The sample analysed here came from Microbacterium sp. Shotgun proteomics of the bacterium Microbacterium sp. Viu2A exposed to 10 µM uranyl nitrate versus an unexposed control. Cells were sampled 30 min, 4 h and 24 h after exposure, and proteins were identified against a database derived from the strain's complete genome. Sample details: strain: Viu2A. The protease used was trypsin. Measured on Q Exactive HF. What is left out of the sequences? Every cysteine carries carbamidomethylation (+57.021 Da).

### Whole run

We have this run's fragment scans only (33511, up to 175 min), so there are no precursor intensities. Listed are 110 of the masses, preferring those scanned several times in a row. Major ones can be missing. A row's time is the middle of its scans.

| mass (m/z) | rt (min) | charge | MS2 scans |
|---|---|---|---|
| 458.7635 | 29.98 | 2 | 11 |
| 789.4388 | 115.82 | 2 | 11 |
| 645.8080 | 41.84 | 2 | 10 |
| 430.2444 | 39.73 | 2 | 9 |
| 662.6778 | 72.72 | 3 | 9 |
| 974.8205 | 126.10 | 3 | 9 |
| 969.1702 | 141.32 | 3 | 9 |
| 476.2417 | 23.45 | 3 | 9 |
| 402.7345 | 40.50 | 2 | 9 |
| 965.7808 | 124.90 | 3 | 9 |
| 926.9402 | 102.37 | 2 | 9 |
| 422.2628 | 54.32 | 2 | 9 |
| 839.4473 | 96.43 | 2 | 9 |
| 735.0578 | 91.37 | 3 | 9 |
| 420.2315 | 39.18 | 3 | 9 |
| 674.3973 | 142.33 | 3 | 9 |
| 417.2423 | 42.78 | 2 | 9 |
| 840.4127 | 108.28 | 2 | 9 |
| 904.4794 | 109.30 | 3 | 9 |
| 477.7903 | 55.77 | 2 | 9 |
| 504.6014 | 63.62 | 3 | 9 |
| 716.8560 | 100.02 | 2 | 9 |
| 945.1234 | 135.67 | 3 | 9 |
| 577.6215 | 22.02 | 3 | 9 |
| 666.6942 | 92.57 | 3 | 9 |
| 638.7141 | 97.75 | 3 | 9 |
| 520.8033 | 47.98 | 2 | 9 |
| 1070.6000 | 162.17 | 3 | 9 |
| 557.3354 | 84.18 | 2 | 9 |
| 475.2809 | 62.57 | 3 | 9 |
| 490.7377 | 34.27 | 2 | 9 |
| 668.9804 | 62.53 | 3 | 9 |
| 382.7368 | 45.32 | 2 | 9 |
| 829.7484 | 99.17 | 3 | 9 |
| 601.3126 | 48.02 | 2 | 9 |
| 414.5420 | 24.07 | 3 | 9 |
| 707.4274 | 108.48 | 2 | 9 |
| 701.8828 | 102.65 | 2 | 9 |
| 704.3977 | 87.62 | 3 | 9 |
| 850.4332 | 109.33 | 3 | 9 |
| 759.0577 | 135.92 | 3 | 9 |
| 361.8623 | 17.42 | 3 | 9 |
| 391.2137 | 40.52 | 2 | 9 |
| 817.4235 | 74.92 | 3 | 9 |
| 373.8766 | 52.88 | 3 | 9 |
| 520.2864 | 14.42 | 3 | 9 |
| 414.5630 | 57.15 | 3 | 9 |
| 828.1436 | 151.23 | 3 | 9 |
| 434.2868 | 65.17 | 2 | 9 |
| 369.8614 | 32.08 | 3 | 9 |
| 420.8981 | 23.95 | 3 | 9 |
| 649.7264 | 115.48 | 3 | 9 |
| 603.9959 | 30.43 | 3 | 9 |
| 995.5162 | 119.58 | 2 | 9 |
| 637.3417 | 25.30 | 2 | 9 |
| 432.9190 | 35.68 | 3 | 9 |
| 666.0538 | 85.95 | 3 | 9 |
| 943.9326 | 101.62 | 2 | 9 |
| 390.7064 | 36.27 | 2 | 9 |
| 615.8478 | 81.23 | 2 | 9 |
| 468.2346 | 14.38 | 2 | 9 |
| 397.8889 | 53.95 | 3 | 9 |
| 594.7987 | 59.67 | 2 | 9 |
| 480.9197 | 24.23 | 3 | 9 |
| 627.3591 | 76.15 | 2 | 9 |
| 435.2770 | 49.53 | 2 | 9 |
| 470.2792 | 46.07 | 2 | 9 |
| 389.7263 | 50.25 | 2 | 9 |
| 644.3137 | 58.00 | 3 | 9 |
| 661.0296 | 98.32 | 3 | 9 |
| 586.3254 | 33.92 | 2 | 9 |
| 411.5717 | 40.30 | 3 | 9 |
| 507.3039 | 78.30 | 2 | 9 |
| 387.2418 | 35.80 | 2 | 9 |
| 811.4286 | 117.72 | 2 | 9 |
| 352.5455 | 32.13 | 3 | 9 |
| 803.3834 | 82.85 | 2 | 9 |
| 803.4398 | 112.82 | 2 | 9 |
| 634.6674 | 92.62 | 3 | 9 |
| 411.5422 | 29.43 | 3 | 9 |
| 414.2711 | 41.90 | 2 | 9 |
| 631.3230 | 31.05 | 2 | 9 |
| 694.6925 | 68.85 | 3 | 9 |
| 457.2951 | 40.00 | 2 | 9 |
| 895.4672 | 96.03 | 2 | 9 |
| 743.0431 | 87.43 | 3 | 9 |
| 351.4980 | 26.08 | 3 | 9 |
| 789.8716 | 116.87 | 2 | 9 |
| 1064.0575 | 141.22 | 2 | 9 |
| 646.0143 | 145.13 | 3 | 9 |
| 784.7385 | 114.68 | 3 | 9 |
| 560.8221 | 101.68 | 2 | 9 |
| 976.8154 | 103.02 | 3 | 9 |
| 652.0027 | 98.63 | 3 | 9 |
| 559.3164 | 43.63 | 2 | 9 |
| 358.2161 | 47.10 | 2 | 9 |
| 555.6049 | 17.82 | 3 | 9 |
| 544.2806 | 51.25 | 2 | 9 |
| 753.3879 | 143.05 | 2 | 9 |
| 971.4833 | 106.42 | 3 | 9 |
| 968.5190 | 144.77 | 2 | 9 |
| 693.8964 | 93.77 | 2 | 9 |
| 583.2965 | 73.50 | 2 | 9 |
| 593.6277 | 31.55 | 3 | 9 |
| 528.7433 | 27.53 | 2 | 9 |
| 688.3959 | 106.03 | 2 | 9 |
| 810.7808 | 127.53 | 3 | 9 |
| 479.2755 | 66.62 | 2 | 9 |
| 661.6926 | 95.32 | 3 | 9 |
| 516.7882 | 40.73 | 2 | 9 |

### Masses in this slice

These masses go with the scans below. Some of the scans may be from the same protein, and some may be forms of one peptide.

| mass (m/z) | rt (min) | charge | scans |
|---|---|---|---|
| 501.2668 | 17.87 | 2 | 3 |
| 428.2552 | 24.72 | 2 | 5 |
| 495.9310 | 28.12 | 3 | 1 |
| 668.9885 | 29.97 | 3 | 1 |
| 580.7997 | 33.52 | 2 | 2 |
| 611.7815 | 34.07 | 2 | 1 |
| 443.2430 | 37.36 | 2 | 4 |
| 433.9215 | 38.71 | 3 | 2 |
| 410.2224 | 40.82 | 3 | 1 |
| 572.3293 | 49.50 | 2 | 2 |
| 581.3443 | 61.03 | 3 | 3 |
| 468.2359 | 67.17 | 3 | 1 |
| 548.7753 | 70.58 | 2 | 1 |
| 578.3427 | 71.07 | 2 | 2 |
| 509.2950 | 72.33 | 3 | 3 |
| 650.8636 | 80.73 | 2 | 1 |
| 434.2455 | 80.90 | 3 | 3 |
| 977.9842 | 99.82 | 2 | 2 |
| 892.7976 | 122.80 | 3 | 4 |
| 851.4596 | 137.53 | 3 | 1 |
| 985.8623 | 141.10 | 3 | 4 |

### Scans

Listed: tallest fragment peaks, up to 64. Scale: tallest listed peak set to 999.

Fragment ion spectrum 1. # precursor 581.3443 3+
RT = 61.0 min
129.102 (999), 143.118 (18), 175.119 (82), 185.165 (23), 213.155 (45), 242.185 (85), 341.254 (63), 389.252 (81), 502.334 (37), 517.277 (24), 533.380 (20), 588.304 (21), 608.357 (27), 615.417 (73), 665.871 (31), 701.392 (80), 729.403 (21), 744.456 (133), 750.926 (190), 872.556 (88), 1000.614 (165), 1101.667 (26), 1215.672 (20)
Top hit: LKVADNTGAKELLTIR
Certainty: confident
From: 50S ribosomal protein L14 (rplN, A0ACD4B3V3, Microbacterium maritypicum)
Assigned peaks: y1 175.119; b2 242.185; b3 341.254; y3 389.252; y4 502.334; y11^2 608.357; y5 615.417; y12^2 665.871; y13^2 701.392; y6 744.456; y14^2 750.926; y7 872.556; y9 1000.614; y10 1101.667

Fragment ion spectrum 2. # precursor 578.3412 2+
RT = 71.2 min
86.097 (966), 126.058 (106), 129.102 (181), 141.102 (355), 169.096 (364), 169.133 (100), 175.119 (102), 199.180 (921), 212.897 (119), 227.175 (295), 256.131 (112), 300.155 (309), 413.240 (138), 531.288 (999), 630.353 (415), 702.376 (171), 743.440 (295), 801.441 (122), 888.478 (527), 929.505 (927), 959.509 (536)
Top hit: LLGELVPTGTR
Certainty: confident
From: Cell division protein ZapE (zapE, A0ACD4BBT9, Microbacterium maritypicum)
Assigned peaks: imm. L/I 86.097; y1 175.119; a2 199.180; b2 227.175; PTG internal 256.131; LGE internal 300.155; b4 413.240; y5 531.288; y6 630.353; y7 743.440; y9 929.505

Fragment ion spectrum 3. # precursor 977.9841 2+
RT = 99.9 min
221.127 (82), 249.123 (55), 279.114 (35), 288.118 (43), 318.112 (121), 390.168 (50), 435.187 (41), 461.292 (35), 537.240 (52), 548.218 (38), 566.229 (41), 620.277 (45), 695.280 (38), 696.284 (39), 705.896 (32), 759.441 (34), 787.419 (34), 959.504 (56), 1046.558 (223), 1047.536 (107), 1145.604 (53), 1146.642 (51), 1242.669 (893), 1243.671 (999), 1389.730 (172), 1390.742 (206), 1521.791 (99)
Top hit: FTGEMFPVSAETEAVIAR
Certainty: probable
From: FAD-dependent oxidoreductase (NMQ05_14310, A0ACD4B479, Microbacterium maritypicum)
Assigned peaks: a2 221.127; b2 249.123; MF internal 279.114; TGE internal 288.118; GEM internal 318.112; b4 435.187; b5-H2O 548.218; b5 566.229; b6-H2O 695.280; y7 759.441; y9 959.504; y10 1046.558; y11 1145.604; y12 1242.669; y12 iso1 1243.671; y13 1389.730; y13 iso1 1390.742

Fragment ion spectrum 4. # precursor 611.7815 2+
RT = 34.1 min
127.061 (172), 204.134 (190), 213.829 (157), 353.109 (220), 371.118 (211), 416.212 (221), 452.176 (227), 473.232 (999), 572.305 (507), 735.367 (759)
Top hit: EGDSVYVGPDGK
Certainty: probable
From: FAD-dependent oxidoreductase (NMQ05_14310, A0ACD4B479, Microbacterium maritypicum)
Assigned peaks: y2 204.134; b4-H2O 371.118; y4 416.212; y5 473.232; y6 572.305; y7 735.367

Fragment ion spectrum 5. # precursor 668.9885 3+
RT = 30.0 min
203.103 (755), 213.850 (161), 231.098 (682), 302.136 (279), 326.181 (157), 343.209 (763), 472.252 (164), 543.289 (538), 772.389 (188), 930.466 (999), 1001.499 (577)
Top hit: TEAAAATSETAAGTTQAEPAR
Certainty: probable
From: Small ribosomal subunit protein uS5 (rpsE, A0A4Y4B1K9, Microbacterium maritypicum)
Assigned peaks: a2 203.103; b2 231.098; b3 302.136; y3-NH3 326.181; y3 343.209; y4 472.252; y5 543.289; y7 772.389; y9 930.466; y10 1001.499

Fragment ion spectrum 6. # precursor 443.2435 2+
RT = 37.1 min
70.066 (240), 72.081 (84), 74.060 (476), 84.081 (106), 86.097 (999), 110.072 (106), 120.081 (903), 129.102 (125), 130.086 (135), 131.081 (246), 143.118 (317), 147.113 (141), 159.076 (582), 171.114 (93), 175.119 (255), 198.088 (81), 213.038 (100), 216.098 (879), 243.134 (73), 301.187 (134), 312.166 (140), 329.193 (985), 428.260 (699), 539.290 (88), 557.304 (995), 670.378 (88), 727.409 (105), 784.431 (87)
Top hit: TGGLEVPGR
Certainty: confident
From: Large extracellular alpha-helical protein (F6W70_05900, A0AAD3X449, Microbacterium maritypicum)
Assigned peaks: imm. P 70.066; imm. V 72.081; a1 74.060; imm. L/I 86.097; a2 131.081; GL-CO internal 143.118; b2 159.076; GL internal 171.114; y1 175.119; b3-H2O 198.088; b3 216.098; LE internal 243.134; y3-NH3 312.166; y3 329.193; y4 428.260; y7 727.409; y8 784.431

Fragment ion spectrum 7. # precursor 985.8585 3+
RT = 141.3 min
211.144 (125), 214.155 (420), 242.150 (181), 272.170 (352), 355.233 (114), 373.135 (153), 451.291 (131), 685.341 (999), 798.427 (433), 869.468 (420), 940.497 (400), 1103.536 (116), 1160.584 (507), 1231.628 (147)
Top hit: SVPLIAGAESVTIAADDLAGYAALPCGVPR isolated at M+1
Certainty: possible
From: Large extracellular alpha-helical protein (F6W70_05900, A0AAD3X449, Microbacterium maritypicum), if the peptide is right
Assigned peaks: PL internal 211.144; IAG internal 242.150; y2 272.170; LIAG internal 355.233; AADD internal 373.135; y6 685.341; y7 798.427; y8 869.468; y9 940.497; y11 1160.584; y12 1231.628

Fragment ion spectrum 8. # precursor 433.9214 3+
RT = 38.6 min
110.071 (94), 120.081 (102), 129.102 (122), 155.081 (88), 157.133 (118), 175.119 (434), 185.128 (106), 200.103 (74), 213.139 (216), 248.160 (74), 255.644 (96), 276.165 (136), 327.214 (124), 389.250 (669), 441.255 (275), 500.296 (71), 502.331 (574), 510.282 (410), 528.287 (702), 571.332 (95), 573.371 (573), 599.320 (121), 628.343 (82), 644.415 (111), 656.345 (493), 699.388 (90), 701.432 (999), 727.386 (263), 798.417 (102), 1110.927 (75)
Top hit: RAVNSAGAALLTR
Certainty: confident
From: C4-type zinc ribbon domain-containing protein (NMQ05_08280, A0ACD4BBL3, Microbacterium maritypicum)
Assigned peaks: AL-CO internal 157.133; y1 175.119; AL internal 185.128; AGA internal 200.103; b5-H2O^2 255.644; y2 276.165; b3 327.214; y3 389.250; b4 441.255; a5 500.296; y4 502.331; b5-H2O 510.282; b5 528.287; a6 571.332; y5 573.371; b6 599.320; y6 644.415; b7 656.345; a8 699.388; y7 701.432; b8 727.386; b9 798.417

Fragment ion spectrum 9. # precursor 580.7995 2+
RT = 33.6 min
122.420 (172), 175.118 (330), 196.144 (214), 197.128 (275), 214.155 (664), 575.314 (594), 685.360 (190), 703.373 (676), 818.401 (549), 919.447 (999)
Top hit: QLTDQSEALR
Certainty: confident
From: Cell division protein ZapE (zapE, A0ACD4BBT9, Microbacterium maritypicum)
Assigned peaks: y1 175.118; a2 214.155; y5 575.314; y6-H2O 685.360; y6 703.373; y7 818.401; y8 919.447

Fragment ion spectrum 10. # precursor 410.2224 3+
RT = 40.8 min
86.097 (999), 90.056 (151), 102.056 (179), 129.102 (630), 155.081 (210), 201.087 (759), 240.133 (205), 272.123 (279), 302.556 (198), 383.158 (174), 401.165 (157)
Top hit: AEAEAIAAQKVGA
Certainty: probable
From: Small ribosomal subunit protein uS5 (rpsE, A0A4Y4B1K9, Microbacterium maritypicum)
Assigned peaks: imm. L/I 86.097; y1 90.056; imm. E 102.056; b2 201.087; b3 272.123; b4-H2O 383.158; b4 401.165

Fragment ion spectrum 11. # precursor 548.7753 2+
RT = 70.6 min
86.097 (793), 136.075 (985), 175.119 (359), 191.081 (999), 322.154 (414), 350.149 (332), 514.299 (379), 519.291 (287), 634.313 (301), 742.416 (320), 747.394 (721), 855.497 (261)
Top hit: YWIDVSGTR
Certainty: confident
From: GNAT family N-acetyltransferase (F6W70_11660, A0AAD3X290, Microbacterium maritypicum)
Assigned peaks: imm. L/I 86.097; imm. Y 136.075; y1 175.119; a2 322.154; b2 350.149; y5 519.291; y6 634.313; y7 747.394

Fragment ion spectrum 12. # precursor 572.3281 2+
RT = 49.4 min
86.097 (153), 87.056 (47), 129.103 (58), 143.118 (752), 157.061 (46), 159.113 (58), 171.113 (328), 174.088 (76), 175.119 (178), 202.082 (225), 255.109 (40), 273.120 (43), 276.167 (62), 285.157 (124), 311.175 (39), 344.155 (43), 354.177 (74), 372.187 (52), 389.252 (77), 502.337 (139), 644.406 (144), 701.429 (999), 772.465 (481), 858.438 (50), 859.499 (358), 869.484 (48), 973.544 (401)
Against scan 8, the neutral mass is about 156.10 Da lighter. The peaks in common include that scan's y1, y2, y3, y4, y6 and y7. Shifted by that mass: scan 8's b3 to 171.113 (b2 here), b4 to 285.157 (b3 here), b5 to 372.187 (b4 here).
Top hit: AVNSAGAALLTR
Certainty: confident
From: C4-type zinc ribbon domain-containing protein (NMQ05_08280, A0ACD4BBL3, Microbacterium maritypicum)
Assigned peaks: imm. L/I 86.097; imm. N 87.056; a2 143.118; b2 171.113; NS-CO internal 174.088; y1 175.119; NS internal 202.082; NSA-H2O internal 255.109; NSA internal 273.120; y2 276.167; b3 285.157; b4-H2O 354.177; b4 372.187; y3 389.252; y4 502.337; y6 644.406; y7 701.429; y8 772.465; y9 859.499; y10 973.544

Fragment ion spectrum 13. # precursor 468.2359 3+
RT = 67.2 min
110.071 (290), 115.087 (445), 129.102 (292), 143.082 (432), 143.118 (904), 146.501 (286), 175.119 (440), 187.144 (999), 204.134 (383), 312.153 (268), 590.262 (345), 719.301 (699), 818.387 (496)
Top hit: AALDTLVEHYDR
Certainty: probable
From: Citrate synthase (F6W70_01640, A0AAD3ZYN8, Microbacterium maritypicum)
Assigned peaks: imm. H 110.071; a2 115.087; b2 143.082; y1 175.119; y4 590.262; y5 719.301; y6 818.387

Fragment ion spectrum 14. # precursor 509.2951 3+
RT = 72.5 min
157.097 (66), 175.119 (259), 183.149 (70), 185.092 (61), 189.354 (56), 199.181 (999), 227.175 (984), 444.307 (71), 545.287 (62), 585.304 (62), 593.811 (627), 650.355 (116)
Top hit: ILLPSTDLNDIRR
Certainty: probable
From: C4-type zinc ribbon domain-containing protein (NMQ05_08280, A0ACD4BBL3, Microbacterium maritypicum)
Assigned peaks: PS-CO internal 157.097; y1 175.119; PS internal 185.092; a2 199.181; b2 227.175; y3 444.307; y9^2 545.287; y10-NH3^2 585.304; y10^2 593.811; y11^2 650.355

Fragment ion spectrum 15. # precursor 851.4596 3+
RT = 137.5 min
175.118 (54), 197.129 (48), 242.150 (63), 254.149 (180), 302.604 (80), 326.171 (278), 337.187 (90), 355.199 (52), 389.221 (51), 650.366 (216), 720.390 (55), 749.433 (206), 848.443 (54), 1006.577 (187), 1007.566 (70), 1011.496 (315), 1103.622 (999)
Top hit: AGLFLAM(ox)QYPVEIPGVTVTNFLR
Certainty: probable
From: ABC transporter ATP-binding protein (sufC, A0A4Y4BCS2, Microbacterium maritypicum)
Assigned peaks: y1 175.118; PV internal 197.129; b3 242.150; PGV internal 254.149; PVE internal 326.171; PGVT internal 355.199; b4 389.221; y5 650.366; y6 749.433; b8 848.443; y9 1006.577; b9 1011.496; y10 1103.622

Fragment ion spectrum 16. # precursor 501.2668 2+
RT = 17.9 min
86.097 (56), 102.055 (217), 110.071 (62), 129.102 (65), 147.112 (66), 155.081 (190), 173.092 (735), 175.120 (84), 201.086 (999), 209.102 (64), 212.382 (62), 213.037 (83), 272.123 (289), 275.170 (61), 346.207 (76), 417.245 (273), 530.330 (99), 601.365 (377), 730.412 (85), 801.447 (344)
Top hit: AEAEAIAAQK
Certainty: confident
From: Small ribosomal subunit protein uS5 (rpsE, A0A4Y4B1K9, Microbacterium maritypicum)
Assigned peaks: imm. L/I 86.097; imm. E 102.055; y1-H2O 129.102; y1 147.112; a2 173.092; b2 201.086; b3 272.123; y2 275.170; y3 346.207; y4 417.245; y5 530.330; y6 601.365; y7 730.412; y8 801.447

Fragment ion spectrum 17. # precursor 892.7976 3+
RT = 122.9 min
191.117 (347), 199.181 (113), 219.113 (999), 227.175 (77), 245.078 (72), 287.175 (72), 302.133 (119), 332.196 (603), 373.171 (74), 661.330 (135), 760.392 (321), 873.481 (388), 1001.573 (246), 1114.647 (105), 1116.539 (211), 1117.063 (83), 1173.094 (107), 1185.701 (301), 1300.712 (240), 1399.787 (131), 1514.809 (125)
Top hit: FAILDETDSGLDVDALKIVSEGVNR
Certainty: confident
From: ABC transporter ATP-binding protein (sufC, A0A4Y4BCS2, Microbacterium maritypicum)
Assigned peaks: a2 191.117; IL-CO internal 199.181; b2 219.113; IL internal 227.175; DE internal 245.078; b3 332.196; DSGL internal 373.171; y6 661.330; y7 760.392; y8 873.481; y9 1001.573; y10 1114.647; y21^2 1116.539; y22^2 1173.094; y11 1185.701; y12 1300.712; y13 1399.787; y14 1514.809

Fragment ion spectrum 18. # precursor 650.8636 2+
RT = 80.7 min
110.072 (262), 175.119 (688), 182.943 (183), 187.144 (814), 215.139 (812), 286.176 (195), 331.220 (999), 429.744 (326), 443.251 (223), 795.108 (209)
Top hit: TLLDIADLDRR
Certainty: probable
From: C4-type zinc ribbon domain-containing protein (NMQ05_08280, A0ACD4BBL3, Microbacterium maritypicum)
Assigned peaks: y1 175.119; a2 187.144; b2 215.139; y2 331.220; y7^2 429.744; b4 443.251

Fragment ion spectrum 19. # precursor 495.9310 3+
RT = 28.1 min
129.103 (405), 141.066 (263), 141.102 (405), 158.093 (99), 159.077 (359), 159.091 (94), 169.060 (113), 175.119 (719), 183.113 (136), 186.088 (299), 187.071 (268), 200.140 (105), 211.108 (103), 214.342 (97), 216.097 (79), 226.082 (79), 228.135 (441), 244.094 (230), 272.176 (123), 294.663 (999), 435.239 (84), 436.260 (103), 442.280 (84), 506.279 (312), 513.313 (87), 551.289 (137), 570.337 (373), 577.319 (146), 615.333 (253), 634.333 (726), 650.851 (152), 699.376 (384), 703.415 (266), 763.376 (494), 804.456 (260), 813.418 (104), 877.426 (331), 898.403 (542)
Top hit: ANAKDDVAQELRR
Certainty: probable
From: Mechanosensitive ion channel (F6W70_07940, A0AAD4A017, Microbacterium maritypicum)
Assigned peaks: a2 158.093; b2-NH3 169.060; y1 175.119; b2 186.088; y7^2 436.260; y9^2 551.289; y10^2 615.333; y11^2 650.851
Another precursor seems to contribute: INEGAAM(ox)IR (2+), giving b2 228.135; y3 435.239; y4 506.279; y6 634.333; y7 763.376; y8 877.426

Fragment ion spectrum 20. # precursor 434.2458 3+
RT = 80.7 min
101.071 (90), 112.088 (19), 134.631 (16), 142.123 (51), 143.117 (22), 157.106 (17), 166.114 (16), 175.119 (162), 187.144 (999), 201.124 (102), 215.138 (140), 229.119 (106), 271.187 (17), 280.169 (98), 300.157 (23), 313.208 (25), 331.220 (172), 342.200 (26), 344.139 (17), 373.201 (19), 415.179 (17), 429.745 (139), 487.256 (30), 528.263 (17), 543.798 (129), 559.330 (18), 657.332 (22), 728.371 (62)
Same neutral mass as scan 18, in a different charge state and at about the same time. Shared peaks include scan 18's b2, y1, y2 and y7^2.
Top hit: TLLDIADLDRR
Certainty: confident
From: C4-type zinc ribbon domain-containing protein (NMQ05_08280, A0ACD4BBL3, Microbacterium maritypicum)
Assigned peaks: imm. R-NH3 112.088; y2^2 166.114; y1 175.119; a2 187.144; LD-CO internal 201.124; b2 215.138; LD internal 229.119; y4^2 280.169; DIA internal 300.157; y2-H2O 313.208; y2 331.220; LLD internal 342.200; y6^2 373.201; DIAD internal 415.179; y7^2 429.745; y8^2 487.256; y9^2 543.798; y4 559.330; y5-NH3 657.332; y6-NH3 728.371

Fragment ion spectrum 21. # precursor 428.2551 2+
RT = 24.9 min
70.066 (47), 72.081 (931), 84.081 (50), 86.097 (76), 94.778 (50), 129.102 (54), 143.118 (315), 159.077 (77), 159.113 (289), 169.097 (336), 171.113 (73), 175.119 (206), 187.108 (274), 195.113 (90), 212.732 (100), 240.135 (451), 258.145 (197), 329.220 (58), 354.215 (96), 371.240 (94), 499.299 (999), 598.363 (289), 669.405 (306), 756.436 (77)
Top hit: VSAVGAPVR
Certainty: confident
From: Large extracellular alpha-helical protein (F6W70_05900, A0AAD3X449, Microbacterium maritypicum)
Assigned peaks: imm. P 70.066; imm. V 72.081; AV-CO internal 143.118; SA internal 159.077; a2 159.113; b2-H2O 169.097; AV internal 171.113; y1 175.119; b2 187.108; b3-H2O 240.135; b3 258.145; y3-NH3 354.215; y3 371.240; y5 499.299; y6 598.363; y7 669.405; y8 756.436

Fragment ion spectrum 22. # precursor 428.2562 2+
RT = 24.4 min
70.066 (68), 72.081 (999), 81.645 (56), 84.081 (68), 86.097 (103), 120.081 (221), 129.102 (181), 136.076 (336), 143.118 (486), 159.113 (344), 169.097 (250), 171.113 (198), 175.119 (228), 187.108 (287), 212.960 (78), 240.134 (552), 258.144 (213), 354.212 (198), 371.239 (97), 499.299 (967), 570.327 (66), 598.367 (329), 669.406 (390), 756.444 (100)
The same precursor as scan 21. The peaks in common include that scan's b2, b3, y1, y3, y5, y6, y7 and y8.
Top hit: VSAVGAPVR
Certainty: confident
From: Large extracellular alpha-helical protein (F6W70_05900, A0AAD3X449, Microbacterium maritypicum)
Assigned peaks: imm. P 70.066; imm. V 72.081; AV-CO internal 143.118; a2 159.113; b2-H2O 169.097; AV internal 171.113; y1 175.119; b2 187.108; b3-H2O 240.134; b3 258.144; y3-NH3 354.212; y3 371.239; y5 499.299; y6 598.367; y7 669.406; y8 756.444

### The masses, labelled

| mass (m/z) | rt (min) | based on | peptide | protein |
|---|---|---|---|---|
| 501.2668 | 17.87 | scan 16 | AEAEAIAAQK | rpsE |
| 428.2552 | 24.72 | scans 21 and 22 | VSAVGAPVR | Large extracellular alpha-helical protein (A0AAD3X449) |
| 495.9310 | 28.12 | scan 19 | ANAKDDVAQELRR | Mechanosensitive ion channel (A0AAD4A017) |
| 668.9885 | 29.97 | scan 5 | TEAAAATSETAAGTTQAEPAR | rpsE |
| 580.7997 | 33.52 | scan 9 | QLTDQSEALR | zapE |
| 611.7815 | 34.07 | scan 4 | EGDSVYVGPDGK | FAD-dependent oxidoreductase (A0ACD4B479) |
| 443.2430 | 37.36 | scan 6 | TGGLEVPGR | Large extracellular alpha-helical protein (A0AAD3X449) |
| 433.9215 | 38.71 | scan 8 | RAVNSAGAALLTR | C4-type zinc ribbon domain-containing protein (A0ACD4BBL3) |
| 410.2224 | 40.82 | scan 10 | AEAEAIAAQKVGA | rpsE |
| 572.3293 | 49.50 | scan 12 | AVNSAGAALLTR | C4-type zinc ribbon domain-containing protein (A0ACD4BBL3) |
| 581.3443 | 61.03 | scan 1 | LKVADNTGAKELLTIR | rplN |
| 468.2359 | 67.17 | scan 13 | AALDTLVEHYDR | Citrate synthase (A0AAD3ZYN8) |
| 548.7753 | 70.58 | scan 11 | YWIDVSGTR | GNAT family N-acetyltransferase (A0AAD3X290) |
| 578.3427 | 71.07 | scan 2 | LLGELVPTGTR | zapE |
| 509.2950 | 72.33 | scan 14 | ILLPSTDLNDIRR | C4-type zinc ribbon domain-containing protein (A0ACD4BBL3) |
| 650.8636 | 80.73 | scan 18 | TLLDIADLDRR | C4-type zinc ribbon domain-containing protein (A0ACD4BBL3) |
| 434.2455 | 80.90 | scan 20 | TLLDIADLDRR | C4-type zinc ribbon domain-containing protein (A0ACD4BBL3) |
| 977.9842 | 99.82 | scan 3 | FTGEMFPVSAETEAVIAR | FAD-dependent oxidoreductase (A0ACD4B479) |
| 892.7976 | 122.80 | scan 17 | FAILDETDSGLDVDALKIVSEGVNR | sufC |
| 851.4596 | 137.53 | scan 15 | AGLFLAM(ox)QYPVEIPGVTVTNFLR | sufC |
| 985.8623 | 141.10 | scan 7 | SVPLIAGAESVTIAADDLAGYAALPCGVPR isolated at M+1 (uncertain) | Large extracellular alpha-helical protein (A0AAD3X449), if the peptide is right |

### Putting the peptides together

- Scans 2 and 9: 2 peptides of Cell division protein ZapE (zapE, A0ACD4BBT9, Microbacterium maritypicum). These scans cover residues 163-173 and 283-292 of its 345 residues.
- Scans 3 and 4: 2 peptides of FAD-dependent oxidoreductase (NMQ05_14310, A0ACD4B479, Microbacterium maritypicum). These scans cover residues 85-96 and 100-117 of its 460 residues.
- Scans 5, 10 and 16: 3 peptides of Small ribosomal subunit protein uS5 (rpsE, A0A4Y4B1K9, Microbacterium maritypicum). These scans cover residues 10-30 and 221-233 of its 233 residues.
- Scans 6, 21 and 22: 2 peptides of Large extracellular alpha-helical protein (F6W70_05900, A0AAD3X449, Microbacterium maritypicum). These scans cover residues 222-230 and 411-419 of its 461 residues. Scan 7 may belong here too.
- Scans 8, 12, 14, 18 and 20: 4 peptides of C4-type zinc ribbon domain-containing protein (NMQ05_08280, A0ACD4BBL3, Microbacterium maritypicum). These scans cover residues 10-20, 187-199 and 207-219 of its 244 residues.
- Scans 15 and 17: 2 peptides of ABC transporter ATP-binding protein (sufC, A0A4Y4BCS2, Microbacterium maritypicum). These scans cover residues 84-106 and 168-192 of its 256 residues.